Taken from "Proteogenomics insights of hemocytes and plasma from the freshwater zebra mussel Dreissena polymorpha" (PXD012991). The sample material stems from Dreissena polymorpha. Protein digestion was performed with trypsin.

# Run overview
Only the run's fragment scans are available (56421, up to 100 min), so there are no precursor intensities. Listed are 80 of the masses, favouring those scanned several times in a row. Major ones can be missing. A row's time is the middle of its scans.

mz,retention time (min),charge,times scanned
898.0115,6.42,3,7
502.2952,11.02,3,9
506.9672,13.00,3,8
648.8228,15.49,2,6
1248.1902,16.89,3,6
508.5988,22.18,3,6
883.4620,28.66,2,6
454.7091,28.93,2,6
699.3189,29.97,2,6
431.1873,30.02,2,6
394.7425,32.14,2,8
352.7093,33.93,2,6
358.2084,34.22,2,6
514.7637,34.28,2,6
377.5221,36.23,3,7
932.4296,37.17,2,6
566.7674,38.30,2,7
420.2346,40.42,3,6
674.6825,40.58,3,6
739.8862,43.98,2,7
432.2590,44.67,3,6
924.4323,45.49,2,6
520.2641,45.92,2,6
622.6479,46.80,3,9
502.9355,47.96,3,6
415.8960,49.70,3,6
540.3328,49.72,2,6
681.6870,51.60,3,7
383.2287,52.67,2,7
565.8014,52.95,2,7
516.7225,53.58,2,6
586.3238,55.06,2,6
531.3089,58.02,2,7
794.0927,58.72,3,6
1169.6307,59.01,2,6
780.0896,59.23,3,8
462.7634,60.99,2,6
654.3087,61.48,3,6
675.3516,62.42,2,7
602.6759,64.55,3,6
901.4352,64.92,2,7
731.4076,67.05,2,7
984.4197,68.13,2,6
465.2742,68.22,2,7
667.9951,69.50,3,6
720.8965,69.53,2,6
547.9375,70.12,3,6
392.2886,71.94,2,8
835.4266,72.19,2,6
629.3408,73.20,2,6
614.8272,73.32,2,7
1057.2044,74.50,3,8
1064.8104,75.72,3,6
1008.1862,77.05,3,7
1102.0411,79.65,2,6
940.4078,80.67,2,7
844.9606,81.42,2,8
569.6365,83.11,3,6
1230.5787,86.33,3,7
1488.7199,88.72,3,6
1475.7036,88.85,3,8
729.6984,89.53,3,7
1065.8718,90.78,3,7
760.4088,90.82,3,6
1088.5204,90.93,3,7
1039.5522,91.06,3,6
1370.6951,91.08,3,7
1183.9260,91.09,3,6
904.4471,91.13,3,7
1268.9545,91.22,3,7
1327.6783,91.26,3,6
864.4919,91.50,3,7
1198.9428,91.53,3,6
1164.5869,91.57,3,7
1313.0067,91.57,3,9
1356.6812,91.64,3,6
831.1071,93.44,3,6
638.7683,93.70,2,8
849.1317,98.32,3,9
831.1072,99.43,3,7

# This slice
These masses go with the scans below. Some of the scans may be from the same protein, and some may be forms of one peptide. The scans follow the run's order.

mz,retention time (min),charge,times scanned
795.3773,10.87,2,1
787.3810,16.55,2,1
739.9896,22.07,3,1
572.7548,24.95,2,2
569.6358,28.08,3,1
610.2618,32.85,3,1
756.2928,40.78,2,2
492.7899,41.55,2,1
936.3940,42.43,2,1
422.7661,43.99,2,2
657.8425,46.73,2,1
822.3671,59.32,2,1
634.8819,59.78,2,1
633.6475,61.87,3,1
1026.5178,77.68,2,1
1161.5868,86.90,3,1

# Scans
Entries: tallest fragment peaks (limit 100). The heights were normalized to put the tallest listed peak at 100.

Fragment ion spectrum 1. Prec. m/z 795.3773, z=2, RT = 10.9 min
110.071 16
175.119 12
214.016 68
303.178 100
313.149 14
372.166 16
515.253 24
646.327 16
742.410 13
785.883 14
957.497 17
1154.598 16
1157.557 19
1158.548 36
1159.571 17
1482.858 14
Peptide matches:
1. AYHNM(ox)SQVKPDQR (prob. 99%)
Fragment assignments: immonium H = 110.071, y1 = 175.119, y2 = 303.178, b3 = 372.166, y4 = 515.253, y6 = 742.410, y8 = 957.497

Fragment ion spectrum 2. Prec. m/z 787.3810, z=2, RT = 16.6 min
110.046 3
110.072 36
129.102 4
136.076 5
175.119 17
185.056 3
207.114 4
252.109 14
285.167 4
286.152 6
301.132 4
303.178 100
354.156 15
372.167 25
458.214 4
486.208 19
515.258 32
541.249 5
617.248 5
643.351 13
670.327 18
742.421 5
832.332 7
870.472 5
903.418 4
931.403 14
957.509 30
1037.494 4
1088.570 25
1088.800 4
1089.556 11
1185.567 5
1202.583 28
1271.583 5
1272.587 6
Relative to scan 1, the neutral mass is about 15.99 Da lighter. The peaks in common include scan 1's b3, y1, y2, y4, y6 and y8.
Peptide matches:
1. AYHNMSQVKPDQR (prob. 99%)
Fragment assignments: immonium H = 110.072, immonium Y = 136.076, y1 = 175.119, a2 = 207.114, HN internal = 252.109, y2-H2O = 285.167, y2-NH3 = 286.152, y2 = 303.178, b3-H2O = 354.156, b3 = 372.167, a4 = 458.214, b4 = 486.208, y4 = 515.258, b5 = 617.248, y5 = 643.351, y11^2+ = 670.327, y6 = 742.421, b7 = 832.332, y7 = 870.472, a8 = 903.418, b8 = 931.403, y8 = 957.509, y10-NH3 = 1185.567, y10 = 1202.583, b11 = 1271.583, b11 iso1 = 1272.587

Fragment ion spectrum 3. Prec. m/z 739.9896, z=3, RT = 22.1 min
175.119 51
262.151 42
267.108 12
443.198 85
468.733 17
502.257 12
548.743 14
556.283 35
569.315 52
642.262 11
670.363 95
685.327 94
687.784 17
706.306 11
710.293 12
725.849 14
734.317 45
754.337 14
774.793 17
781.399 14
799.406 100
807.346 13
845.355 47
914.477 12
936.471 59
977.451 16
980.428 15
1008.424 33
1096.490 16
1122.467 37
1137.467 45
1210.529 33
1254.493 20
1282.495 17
Peptide matches:
1. RGGGDIEC(cam)YNC(cam)HETGHISR (prob. 99%)
Fragment assignments: y1 = 175.119, y2 = 262.151, HE internal = 267.108, b5 = 443.198, y8^2+ = 468.733, y9^2+ = 548.743, b6 = 556.283, y5 = 569.315, y6 = 670.363, b7 = 685.327, precursor-NH3^3+ = 734.317, b13^2+ = 774.793, y7-H2O = 781.399, y7 = 799.406, b8 = 845.355, y8 = 936.471, a9 = 980.428, b9 = 1008.424, y9 = 1096.490, b10 = 1122.467, y10 = 1210.529, a11 = 1254.493, b11 = 1282.495

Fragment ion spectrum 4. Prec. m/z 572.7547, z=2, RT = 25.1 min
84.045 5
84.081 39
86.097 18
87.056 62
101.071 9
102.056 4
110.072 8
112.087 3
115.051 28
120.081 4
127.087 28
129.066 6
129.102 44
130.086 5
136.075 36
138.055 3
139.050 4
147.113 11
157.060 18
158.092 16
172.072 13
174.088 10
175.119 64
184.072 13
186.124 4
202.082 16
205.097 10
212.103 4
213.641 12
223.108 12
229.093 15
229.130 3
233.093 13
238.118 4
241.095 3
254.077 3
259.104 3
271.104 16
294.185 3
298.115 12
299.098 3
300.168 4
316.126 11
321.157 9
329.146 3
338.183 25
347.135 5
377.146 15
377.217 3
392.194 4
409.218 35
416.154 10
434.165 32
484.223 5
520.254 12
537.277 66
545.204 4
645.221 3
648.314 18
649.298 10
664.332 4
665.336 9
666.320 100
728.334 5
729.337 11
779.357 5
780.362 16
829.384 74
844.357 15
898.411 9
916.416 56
Peptide matches:
1. GGNSYEQAYR (prob. 99%)
Fragment assignments: immonium E-H2O = 84.045, a2 = 87.056, immonium Q = 101.071, immonium E = 102.056, immonium R-NH3 = 112.087, b2 = 115.051, immonium Y = 136.075, y1-NH3 = 158.092, GN internal = 172.072, NS-CO internal = 174.088, y1 = 175.119, NS-H2O internal = 184.072, NS internal = 202.082, b3 = 229.093, GNS-H2O internal = 241.095, GNS internal = 259.104, b4-H2O = 298.115, b4-NH3 = 299.098, b4 = 316.126, y2-NH3 = 321.157, EQA internal = 329.146, y2 = 338.183, y3-NH3 = 392.194, y3 = 409.218, y4-NH3 = 520.254, y4 = 537.277, y5-H2O = 648.314, y5-NH3 = 649.298, y5 = 666.320, y6 = 829.384, y7-H2O = 898.411, y7 = 916.416

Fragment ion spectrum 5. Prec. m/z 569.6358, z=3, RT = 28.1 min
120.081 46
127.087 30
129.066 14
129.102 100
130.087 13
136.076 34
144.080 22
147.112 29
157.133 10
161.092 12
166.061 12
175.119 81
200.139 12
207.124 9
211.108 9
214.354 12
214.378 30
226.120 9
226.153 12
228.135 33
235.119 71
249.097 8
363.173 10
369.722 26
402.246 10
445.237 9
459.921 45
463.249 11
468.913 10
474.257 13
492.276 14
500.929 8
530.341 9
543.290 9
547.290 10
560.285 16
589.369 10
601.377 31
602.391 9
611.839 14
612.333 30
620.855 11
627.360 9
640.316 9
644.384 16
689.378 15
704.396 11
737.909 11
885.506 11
Peptide matches: not identified

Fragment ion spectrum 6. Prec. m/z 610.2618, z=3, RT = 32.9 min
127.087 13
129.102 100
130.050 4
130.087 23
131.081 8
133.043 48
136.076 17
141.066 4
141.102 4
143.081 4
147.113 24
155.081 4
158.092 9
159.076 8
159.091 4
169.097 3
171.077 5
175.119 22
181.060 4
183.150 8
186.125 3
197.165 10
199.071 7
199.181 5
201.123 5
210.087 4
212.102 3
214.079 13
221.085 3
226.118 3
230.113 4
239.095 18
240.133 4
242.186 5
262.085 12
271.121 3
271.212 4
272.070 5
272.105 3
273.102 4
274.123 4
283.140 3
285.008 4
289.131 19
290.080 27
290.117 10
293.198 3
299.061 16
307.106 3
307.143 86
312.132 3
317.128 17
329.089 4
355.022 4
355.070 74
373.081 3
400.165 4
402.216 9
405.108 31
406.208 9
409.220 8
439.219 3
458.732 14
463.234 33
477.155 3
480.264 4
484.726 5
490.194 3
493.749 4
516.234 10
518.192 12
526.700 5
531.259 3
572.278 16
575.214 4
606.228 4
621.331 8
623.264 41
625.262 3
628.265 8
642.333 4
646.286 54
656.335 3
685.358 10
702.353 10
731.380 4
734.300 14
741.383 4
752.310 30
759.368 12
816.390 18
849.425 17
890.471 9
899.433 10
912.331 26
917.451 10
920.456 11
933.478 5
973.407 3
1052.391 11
Peptide matches:
1. KIC(cam)EDLGTC(cam)EC(cam)GVC(cam)K (prob. 99%)
Fragment assignments: y1-H2O = 129.102, y1-NH3 = 130.087, immonium C(cam) = 133.043, y1 = 147.113, b2 = 242.186, y2-H2O = 289.131, y2-NH3 = 290.117, y2 = 307.143, y5^2+ = 312.132, C(cam)GV internal = 317.128, b3 = 402.216, C(cam)ED internal = 405.108, y3 = 406.208, y4 = 463.234, C(cam)GVC(cam) internal = 477.155, IC(cam)ED internal = 518.192, y9-H2O^2+ = 526.700, b4 = 531.259, y5 = 623.264, b5 = 646.286, y6-H2O = 734.300, y6 = 752.310, b6 = 759.368, b7 = 816.390, b8-H2O = 899.433, y7 = 912.331, y9-H2O = 1052.391

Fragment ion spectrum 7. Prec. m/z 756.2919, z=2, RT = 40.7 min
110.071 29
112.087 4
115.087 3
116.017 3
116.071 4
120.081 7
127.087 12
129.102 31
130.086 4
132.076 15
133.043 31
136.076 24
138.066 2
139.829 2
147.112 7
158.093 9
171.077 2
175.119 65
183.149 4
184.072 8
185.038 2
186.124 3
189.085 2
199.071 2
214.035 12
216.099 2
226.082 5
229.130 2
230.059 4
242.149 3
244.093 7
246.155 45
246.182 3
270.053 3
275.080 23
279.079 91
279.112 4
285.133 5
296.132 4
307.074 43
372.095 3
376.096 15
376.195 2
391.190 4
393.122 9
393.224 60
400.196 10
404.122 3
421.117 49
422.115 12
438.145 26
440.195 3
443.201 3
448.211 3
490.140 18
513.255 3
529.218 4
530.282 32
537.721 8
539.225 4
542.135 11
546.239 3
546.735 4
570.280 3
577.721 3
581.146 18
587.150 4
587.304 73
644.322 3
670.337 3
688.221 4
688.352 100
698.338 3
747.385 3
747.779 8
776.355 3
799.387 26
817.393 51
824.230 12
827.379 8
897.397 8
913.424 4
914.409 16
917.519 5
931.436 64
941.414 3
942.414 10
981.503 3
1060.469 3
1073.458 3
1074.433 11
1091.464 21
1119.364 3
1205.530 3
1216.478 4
Peptide matches:
1. C(pyrocam)YNC(cam)NETGHFAR (prob. 75%)
Fragment assignments: immonium H = 110.071, immonium R-NH3 = 112.087, a1 = 116.017, immonium F = 120.081, immonium C(cam) = 133.043, immonium Y = 136.076, y1-NH3 = 158.093, y1 = 175.119, NE-CO internal = 216.099, NE-H2O internal = 226.082, y2-NH3 = 229.130, NE internal = 244.093, y2 = 246.155, NC(cam) internal = 275.080, a2 = 279.079, HF internal = 285.133, b2 = 307.074, y3-NH3 = 376.195, a3 = 393.122, y3 = 393.224, y7-H2O^2+ = 400.196, C(cam)NE internal = 404.122, b3 = 421.117, YNC(cam) internal = 438.145, TGHF internal = 443.201, y4-NH3 = 513.255, y4 = 530.282, y9-NH3^2+ = 537.721, y9^2+ = 546.239, y5-NH3 = 570.280, b4 = 581.146, y5 = 587.304, y6-H2O = 670.337, y6 = 688.352, precursor-NH3^2+ = 747.779, y7-H2O = 799.387, y7 = 817.393, b6 = 824.230, y8-H2O = 913.424, y8-NH3 = 914.409, y8 = 931.436, y9-H2O = 1073.458, y9-NH3 = 1074.433, y9 = 1091.464, b9 = 1119.364

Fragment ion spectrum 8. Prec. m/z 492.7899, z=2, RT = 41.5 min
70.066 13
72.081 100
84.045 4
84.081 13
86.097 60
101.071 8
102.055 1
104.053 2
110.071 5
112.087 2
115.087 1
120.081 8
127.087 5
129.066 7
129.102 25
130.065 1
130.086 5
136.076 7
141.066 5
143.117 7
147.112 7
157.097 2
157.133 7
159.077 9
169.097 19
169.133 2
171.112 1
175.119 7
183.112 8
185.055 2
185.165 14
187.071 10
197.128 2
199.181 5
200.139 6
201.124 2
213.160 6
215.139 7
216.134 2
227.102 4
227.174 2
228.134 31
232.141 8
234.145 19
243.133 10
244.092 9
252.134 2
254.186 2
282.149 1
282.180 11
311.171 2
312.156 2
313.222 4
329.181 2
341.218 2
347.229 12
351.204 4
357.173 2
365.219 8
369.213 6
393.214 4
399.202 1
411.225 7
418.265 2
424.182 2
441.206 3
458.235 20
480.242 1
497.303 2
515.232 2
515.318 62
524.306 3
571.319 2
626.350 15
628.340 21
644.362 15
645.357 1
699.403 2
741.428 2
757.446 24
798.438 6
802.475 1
Peptide matches:
1. AGVLEPAISK (prob. 99%)
Fragment assignments: immonium P = 70.066, immonium V = 72.081, immonium E-H2O = 84.045, immonium K-NH3 = 84.081, immonium L/I = 86.097, a2 = 101.071, immonium E = 102.055, b2 = 129.066, y1-H2O = 129.102, y1-NH3 = 130.086, y1 = 147.112, GV internal = 157.097, PA internal = 169.097, IS-H2O internal = 183.112, VL-CO internal = 185.165, a3 = 200.139, IS internal = 201.124, VL internal = 213.160, LE-CO internal = 215.139, y2-H2O = 216.134, EP internal = 227.102, b3 = 228.134, y2 = 234.145, LE internal = 243.133, PAI internal = 282.180, a4 = 313.222, b4 = 341.218, y3 = 347.229, PAIS internal = 369.213, LEPA internal = 411.225, y4 = 418.265, y5-H2O = 497.303, y5 = 515.318, y6-H2O = 626.350, y6 = 644.362, y7 = 757.446
Another precursor seems to contribute: GEGLGLPEGR, 2+, precursor 492.76. Ions: y1 = 175.119, b2 = 187.071, y2 = 232.141, b3 = 244.092, y4 = 458.235, y5 = 571.319, y6 = 628.340, y7 = 741.428

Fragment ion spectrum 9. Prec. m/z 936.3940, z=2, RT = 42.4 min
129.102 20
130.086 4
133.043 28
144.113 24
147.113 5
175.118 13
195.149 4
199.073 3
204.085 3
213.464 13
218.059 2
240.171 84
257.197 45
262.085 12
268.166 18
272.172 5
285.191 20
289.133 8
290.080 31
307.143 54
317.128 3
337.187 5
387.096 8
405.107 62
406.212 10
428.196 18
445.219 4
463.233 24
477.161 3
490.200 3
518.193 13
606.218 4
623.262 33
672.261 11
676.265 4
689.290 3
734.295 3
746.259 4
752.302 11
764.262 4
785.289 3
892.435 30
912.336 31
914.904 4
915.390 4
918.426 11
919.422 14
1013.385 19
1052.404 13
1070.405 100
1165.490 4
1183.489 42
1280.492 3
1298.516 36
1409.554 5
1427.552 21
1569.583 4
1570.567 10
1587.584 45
Against scan 6, the neutral mass is about 43.01 Da heavier. The peaks in common include scan 6's y1, y2, y3, y4, y5, y6 and y7. Moved by the same mass: that scan's b2 to 285.191, b3 to 445.219, b5 to 689.290.
Peptide matches:
1. K(carb)IC(cam)EDLGTC(cam)EC(cam)GVC(cam)K (prob. 90%)
Fragment assignments: y1-H2O = 129.102, y1-NH3 = 130.086, immonium C(cam) = 133.043, a1 = 144.113, y1 = 147.113, C(cam)G internal = 218.059, a2 = 257.197, TC(cam) internal = 262.085, b2-NH3 = 268.166, b2 = 285.191, y2-H2O = 289.133, C(cam)E internal = 290.080, y2 = 307.143, C(cam)GV internal = 317.128, C(cam)ED-H2O internal = 387.096, C(cam)ED internal = 405.107, y3 = 406.212, b3-NH3 = 428.196, b3 = 445.219, y4 = 463.233, C(cam)GVC(cam) internal = 477.161, IC(cam)ED internal = 518.193, y5 = 623.262, b5-NH3 = 672.261, b5 = 689.290, y6-H2O = 734.295, y6 = 752.302, y13-H2O^2+ = 785.289, y7 = 912.336, y8 = 1013.385, y9-H2O = 1052.404, y9 = 1070.405, y10 = 1183.489, y11-H2O = 1280.492, y11 = 1298.516, b11 = 1409.554, y12 = 1427.552, y13-H2O = 1569.583, y13-NH3 = 1570.567, y13 = 1587.584

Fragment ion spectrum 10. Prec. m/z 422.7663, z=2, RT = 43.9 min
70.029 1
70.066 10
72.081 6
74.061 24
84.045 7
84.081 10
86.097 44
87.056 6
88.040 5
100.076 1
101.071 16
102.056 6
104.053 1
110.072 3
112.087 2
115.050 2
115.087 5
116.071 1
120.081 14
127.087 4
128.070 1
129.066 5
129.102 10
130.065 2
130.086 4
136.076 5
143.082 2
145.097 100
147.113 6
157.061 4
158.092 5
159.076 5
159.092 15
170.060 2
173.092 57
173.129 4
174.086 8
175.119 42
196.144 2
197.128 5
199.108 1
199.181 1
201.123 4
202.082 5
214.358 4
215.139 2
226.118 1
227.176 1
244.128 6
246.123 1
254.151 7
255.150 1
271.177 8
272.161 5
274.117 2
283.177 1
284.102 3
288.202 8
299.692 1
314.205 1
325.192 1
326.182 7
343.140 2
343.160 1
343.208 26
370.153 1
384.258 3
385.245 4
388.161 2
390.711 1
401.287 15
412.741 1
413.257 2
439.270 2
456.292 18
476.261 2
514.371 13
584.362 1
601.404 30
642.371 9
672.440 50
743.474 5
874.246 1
Peptide matches:
1. TAASIILR (prob. 99%)
Fragment assignments: a1 = 74.061, immonium L/I = 86.097, immonium R-NH3 = 112.087, AA-CO internal = 115.087, AA internal = 143.082, a2 = 145.097, y1-NH3 = 158.092, AS internal = 159.076, b2 = 173.092, SI-CO internal = 173.129, y1 = 175.119, II-CO internal = 199.181, SI internal = 201.123, b3-H2O = 226.118, II internal = 227.176, b3 = 244.128, ASI-H2O internal = 254.151, y2-NH3 = 271.177, ASI internal = 272.161, y2 = 288.202, SII internal = 314.205, y3-NH3 = 384.258, ASII internal = 385.245, y3 = 401.287, y4 = 514.371, y5 = 601.404, y6 = 672.440, y7 = 743.474

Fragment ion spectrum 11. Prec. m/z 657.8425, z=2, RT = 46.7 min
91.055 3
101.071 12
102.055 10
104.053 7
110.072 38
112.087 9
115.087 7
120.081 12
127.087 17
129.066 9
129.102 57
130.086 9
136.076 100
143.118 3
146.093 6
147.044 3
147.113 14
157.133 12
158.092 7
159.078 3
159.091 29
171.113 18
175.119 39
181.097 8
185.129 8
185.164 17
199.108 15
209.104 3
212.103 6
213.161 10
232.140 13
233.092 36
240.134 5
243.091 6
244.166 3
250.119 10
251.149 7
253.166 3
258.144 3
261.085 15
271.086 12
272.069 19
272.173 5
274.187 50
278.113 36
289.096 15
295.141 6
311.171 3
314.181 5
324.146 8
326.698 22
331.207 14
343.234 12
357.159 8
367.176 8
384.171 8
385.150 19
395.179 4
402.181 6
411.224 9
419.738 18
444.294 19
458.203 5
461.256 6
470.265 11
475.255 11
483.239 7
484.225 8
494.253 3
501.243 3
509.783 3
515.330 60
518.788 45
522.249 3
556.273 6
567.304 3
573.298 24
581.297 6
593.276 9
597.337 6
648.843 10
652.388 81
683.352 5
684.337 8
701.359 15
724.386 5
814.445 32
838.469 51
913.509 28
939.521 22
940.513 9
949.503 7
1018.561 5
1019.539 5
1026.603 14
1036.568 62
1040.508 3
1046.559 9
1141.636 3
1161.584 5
Peptide matches:
1. QC(cam)IVIQPSDVR (prob. 98%)
Fragment assignments: a1 = 101.071, immonium R-NH3 = 112.087, y1-NH3 = 158.092, y1 = 175.119, b2-H2O = 271.086, b2-NH3 = 272.069, y2 = 274.187, b2 = 289.096, b3-H2O = 384.171, b3-NH3 = 385.150, b3 = 402.181, b4-H2O = 483.239, b4-NH3 = 484.225, b4 = 501.243, y5-NH3 = 556.273, y5 = 573.298, precursor-H2O^2+ = 648.843, y6-H2O = 683.352, y6-NH3 = 684.337, y6 = 701.359, b6-H2O = 724.386, y7 = 814.445, y8 = 913.509, y9 = 1026.603
Another precursor seems to contribute: YNPTWHAIVGR, 2+, precursor 657.34. Ions: y2 = 232.140, b2 = 278.113, y3 = 331.207, y4 = 444.294, y5 = 515.330, y6 = 652.388, y7 = 838.469, y8 = 939.521, y9 = 1036.568

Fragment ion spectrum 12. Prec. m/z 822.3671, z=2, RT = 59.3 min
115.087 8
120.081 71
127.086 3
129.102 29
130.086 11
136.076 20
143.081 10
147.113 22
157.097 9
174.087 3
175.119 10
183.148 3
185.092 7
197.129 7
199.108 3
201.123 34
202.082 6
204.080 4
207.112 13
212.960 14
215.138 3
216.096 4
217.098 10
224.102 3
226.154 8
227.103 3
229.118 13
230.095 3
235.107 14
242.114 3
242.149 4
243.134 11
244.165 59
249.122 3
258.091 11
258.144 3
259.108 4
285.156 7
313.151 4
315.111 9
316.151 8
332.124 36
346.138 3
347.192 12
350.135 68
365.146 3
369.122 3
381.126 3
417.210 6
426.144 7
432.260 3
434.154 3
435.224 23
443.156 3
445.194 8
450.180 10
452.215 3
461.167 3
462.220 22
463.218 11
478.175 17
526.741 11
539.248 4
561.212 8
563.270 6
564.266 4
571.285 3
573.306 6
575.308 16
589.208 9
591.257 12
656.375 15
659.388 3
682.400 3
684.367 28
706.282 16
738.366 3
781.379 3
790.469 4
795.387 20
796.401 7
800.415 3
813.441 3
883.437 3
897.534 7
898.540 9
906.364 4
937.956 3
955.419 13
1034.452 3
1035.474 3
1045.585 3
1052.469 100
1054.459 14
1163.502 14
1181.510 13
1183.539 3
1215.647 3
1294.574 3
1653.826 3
Peptide matches:
1. FSDIEPC(cam)GYIDAEK (prob. 99%)
Fragment assignments: immonium F = 120.081, y1-H2O = 129.102, y1-NH3 = 130.086, immonium Y = 136.076, y1 = 147.113, EP-CO internal = 199.108, DI-CO internal = 201.123, a2 = 207.112, IE-CO internal = 215.138, b2-H2O = 217.098, EP internal = 227.103, DI internal = 229.118, PC(cam)-CO internal = 230.095, b2 = 235.107, IE internal = 243.134, PC(cam) internal = 258.091, y2-H2O = 258.144, PC(cam)G internal = 315.111, SDI internal = 316.151, b3-H2O = 332.124, y3 = 347.192, b3 = 350.135, a4 = 435.224, y4-NH3 = 445.194, y4 = 462.220, b4 = 463.218, PC(cam)GY internal = 478.175, y9^2+ = 526.741, y5 = 575.308, y10^2+ = 591.257, PC(cam)GYID internal = 706.282, y6 = 738.366, y7 = 795.387, b8 = 906.364, y8 = 955.419, y9-H2O = 1034.452, y9 = 1052.469, y10-H2O = 1163.502, y10 = 1181.510

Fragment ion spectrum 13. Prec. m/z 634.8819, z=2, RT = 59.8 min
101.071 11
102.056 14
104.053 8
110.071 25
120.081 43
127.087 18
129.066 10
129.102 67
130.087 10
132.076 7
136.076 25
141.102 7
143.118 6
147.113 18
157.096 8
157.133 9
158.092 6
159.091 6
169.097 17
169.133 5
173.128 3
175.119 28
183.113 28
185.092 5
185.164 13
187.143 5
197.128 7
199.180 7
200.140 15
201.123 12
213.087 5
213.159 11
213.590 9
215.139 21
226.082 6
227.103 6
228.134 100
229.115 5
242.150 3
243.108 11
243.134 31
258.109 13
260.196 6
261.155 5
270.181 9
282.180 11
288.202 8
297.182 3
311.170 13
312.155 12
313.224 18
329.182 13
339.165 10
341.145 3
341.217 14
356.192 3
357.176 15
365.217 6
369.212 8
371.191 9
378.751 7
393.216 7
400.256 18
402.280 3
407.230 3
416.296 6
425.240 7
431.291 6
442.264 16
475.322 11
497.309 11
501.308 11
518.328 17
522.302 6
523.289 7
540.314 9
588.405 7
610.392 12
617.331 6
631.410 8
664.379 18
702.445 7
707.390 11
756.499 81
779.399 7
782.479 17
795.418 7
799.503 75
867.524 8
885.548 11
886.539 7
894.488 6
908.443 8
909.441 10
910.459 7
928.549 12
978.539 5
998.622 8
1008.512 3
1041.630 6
Against scan 8, the neutral mass is about 284.18 Da heavier. The peaks in common include that scan's b2, b3, b4 and y1. Moved by the same mass: scan 8's y2 to 518.328 (y4 here), y3 to 631.410 (y5 here), y4 to 702.445 (y6 here), y5 to 799.503 (y7 here), y6 to 928.549 (y8 here).
Peptide matches:
1. AGVLEPAISK(carb)IK (prob. 90%)
Fragment assignments: a2 = 101.071, immonium E = 102.056, b2 = 129.066, y1-H2O = 129.102, y1-NH3 = 130.087, y1 = 147.113, a3 = 200.140, b3 = 228.134, y2 = 260.196, GVL internal = 270.181, PAI internal = 282.180, a4 = 313.224, b4 = 341.217, PAIS internal = 369.212, y7^2+ = 400.256, y4-NH3 = 501.308, y4 = 518.328, PAISK(carb) internal = 540.314, y5 = 631.410, y6 = 702.445, y7-NH3 = 782.479, y7 = 799.503, y8 = 928.549, y9 = 1041.630

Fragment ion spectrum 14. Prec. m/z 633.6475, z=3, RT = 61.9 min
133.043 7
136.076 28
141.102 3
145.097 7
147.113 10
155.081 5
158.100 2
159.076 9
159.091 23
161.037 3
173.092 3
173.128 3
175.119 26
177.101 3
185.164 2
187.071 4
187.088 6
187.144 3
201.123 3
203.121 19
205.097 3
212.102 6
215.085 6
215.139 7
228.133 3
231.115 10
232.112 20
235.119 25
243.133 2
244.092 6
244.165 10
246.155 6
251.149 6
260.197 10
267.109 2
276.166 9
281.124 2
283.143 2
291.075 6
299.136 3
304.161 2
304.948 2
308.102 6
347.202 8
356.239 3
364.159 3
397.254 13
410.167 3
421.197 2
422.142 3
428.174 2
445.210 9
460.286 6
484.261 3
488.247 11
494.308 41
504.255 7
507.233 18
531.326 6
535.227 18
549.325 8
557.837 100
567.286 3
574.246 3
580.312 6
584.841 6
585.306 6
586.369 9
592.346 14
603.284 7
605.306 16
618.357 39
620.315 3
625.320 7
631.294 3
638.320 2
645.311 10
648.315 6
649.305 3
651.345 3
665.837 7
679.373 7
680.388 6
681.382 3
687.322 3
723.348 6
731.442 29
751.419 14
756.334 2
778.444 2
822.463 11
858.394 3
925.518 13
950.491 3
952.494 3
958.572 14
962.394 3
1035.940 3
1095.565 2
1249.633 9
Peptide matches:
1. YGPSLMPGGSEAAWPHIK picked at isotope +1 (prob. 90%)
Fragment assignments: immonium Y = 136.076, y1 = 147.113, immonium W = 159.091, PGG internal = 212.102, y2 = 260.197, PGGS internal = 299.136, y3 = 397.254, WPH internal = 421.197, PGGSE internal = 428.174, y4 = 494.308, y12^2+ = 625.320, b6-H2O = 631.294, b6 = 649.305, y5 = 680.388, y6 = 751.419, y7 = 822.463, y10 = 1095.565, y12 = 1249.633

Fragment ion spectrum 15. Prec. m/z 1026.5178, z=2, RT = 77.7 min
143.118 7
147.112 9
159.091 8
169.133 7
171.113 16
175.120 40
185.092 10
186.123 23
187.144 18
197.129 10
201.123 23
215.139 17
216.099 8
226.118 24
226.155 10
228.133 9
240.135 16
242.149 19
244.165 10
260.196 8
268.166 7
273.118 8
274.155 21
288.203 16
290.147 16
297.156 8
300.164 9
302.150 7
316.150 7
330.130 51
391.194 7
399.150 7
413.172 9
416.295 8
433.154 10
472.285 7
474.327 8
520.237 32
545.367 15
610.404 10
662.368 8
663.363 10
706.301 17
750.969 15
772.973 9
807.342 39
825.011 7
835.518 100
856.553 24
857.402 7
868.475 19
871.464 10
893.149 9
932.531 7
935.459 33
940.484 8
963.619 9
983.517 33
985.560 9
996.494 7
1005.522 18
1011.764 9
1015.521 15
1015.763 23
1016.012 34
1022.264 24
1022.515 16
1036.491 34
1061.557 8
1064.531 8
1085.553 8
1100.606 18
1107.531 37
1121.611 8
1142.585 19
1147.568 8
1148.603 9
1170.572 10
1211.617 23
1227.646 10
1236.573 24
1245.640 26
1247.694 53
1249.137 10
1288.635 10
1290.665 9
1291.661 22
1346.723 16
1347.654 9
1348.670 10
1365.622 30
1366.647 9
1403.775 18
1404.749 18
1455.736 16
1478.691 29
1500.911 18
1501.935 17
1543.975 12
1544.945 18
Peptide matches:
1. TGNC(cam)TNGVFDEPTIATILK picked at isotope +1 (prob. 80%)
2. TGNC(cam)TN(deam)GVFDEPTIATILK (prob. 10%)
Fragment assignments under the best match: y1 = 147.112, y2 = 260.196, b3 = 273.118, b4 = 433.154, y4 = 474.327, y5 = 545.367, y8 = 856.553, y10 = 1100.606, y11 = 1247.694, y13 = 1403.775

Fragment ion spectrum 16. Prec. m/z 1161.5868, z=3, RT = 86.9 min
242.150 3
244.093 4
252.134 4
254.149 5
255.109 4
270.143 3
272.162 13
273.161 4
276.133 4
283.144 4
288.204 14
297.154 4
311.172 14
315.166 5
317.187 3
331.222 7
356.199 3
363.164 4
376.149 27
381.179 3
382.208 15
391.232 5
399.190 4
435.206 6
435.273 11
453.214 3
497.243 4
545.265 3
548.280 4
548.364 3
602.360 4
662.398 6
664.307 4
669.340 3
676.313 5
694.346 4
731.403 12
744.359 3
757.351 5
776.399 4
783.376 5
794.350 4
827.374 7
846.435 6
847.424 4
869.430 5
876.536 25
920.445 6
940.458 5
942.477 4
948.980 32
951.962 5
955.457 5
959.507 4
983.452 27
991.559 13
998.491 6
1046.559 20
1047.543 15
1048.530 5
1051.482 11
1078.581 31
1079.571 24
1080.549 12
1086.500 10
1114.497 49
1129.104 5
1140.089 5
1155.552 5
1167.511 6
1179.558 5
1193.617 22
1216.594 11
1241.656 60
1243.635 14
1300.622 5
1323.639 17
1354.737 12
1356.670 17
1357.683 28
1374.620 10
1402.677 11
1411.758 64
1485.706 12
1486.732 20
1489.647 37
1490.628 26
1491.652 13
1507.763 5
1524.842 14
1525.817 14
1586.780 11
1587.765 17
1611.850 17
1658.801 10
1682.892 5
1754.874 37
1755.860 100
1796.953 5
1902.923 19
Peptide matches:
1. AETHPQYGVMPYDPVNASLGIYSDTLNIFIR picked at isotope +1 (prob. 90%)
Fragment assignments: ASL-H2O internal = 254.149, ASL internal = 272.162, y2 = 288.204, PVN internal = 311.172, PYD internal = 376.149, PVNA internal = 382.208, y3 = 435.273, y4 = 548.364, y5 = 662.398, b6 = 664.307, PQYGVM internal = 676.313, b7 = 827.374, y7 = 876.536, b9 = 983.452, y8 = 991.559, y9 = 1078.581, a10 = 1086.500, b10 = 1114.497, precursor-NH3^3+ = 1155.552, y10 = 1241.656, y11 = 1354.737, b12 = 1374.620, y12 = 1411.758, b13 = 1489.647, y13 = 1524.842, y15 = 1682.892, y16 = 1796.953

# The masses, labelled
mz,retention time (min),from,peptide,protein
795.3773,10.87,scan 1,AYHNM(ox)SQVKPDQR,T-complex protein 1 subunit alpha (A0A9D4LJC9)
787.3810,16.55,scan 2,AYHNMSQVKPDQR,T-complex protein 1 subunit alpha (A0A9D4LJC9)
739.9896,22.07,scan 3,RGGGDIEC(cam)YNC(cam)HETGHISR,CCHC-type domain-containing protein (A0A9D4RP81)
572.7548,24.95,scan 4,GGNSYEQAYR,T-complex protein 1 subunit alpha (A0A9D4LJC9)
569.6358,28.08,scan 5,unknown,-
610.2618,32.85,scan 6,KIC(cam)EDLGTC(cam)EC(cam)GVC(cam)K,Integrin beta (A0A9D4HFH2)
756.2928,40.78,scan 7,C(pyrocam)YNC(cam)NETGHFAR (uncertain),"a variant or close relative of CCHC-type domain-containing protein (A0A9D4RP81), if the peptide is right"
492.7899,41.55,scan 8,AGVLEPAISK,T-complex protein 1 subunit alpha (A0A9D4LJC9)
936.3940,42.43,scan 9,K(carb)IC(cam)EDLGTC(cam)EC(cam)GVC(cam)K,Integrin beta (A0A9D4HFH2)
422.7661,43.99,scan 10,TAASIILR,T-complex protein 1 subunit alpha (A0A9D4LJC9)
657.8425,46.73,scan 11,QC(cam)IVIQPSDVR,Uncharacterized protein (A0A9D4QR66)
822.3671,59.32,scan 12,FSDIEPC(cam)GYIDAEK,Integrin beta (A0A9D4HFH2)
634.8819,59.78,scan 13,AGVLEPAISK(carb)IK,T-complex protein 1 subunit alpha (A0A9D4LJC9)
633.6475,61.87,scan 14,YGPSLMPGGSEAAWPHIK picked at isotope +1,"6-phosphogluconate dehydrogenase, decarboxylating (A0A9D4GMA0)"
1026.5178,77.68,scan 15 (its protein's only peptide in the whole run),TGNC(cam)TNGVFDEPTIATILK picked at isotope +1 (uncertain),Uncharacterized protein (A0A9D4C9Z0) (rests on one peptide)
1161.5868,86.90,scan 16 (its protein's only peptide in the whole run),AETHPQYGVMPYDPVNASLGIYSDTLNIFIR picked at isotope +1,Growth hormone-inducible transmembrane protein (A0A9D4LRT0) (rests on one peptide)

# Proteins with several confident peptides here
- Scans 1, 2, 4, 8, 10 and 13: 5 peptides of T-complex protein 1 subunit alpha (DPMN_102628, A0A9D4LJC9). These scans cover residues 374-381, 472-484, 504-515 and 542-551 of its 555 residues.
- Scans 6, 9 and 12: 2 peptides of Integrin beta (DPMN_058426, A0A9D4HFH2). These scans cover residues 530-544 and 681-694 of its 795 residues.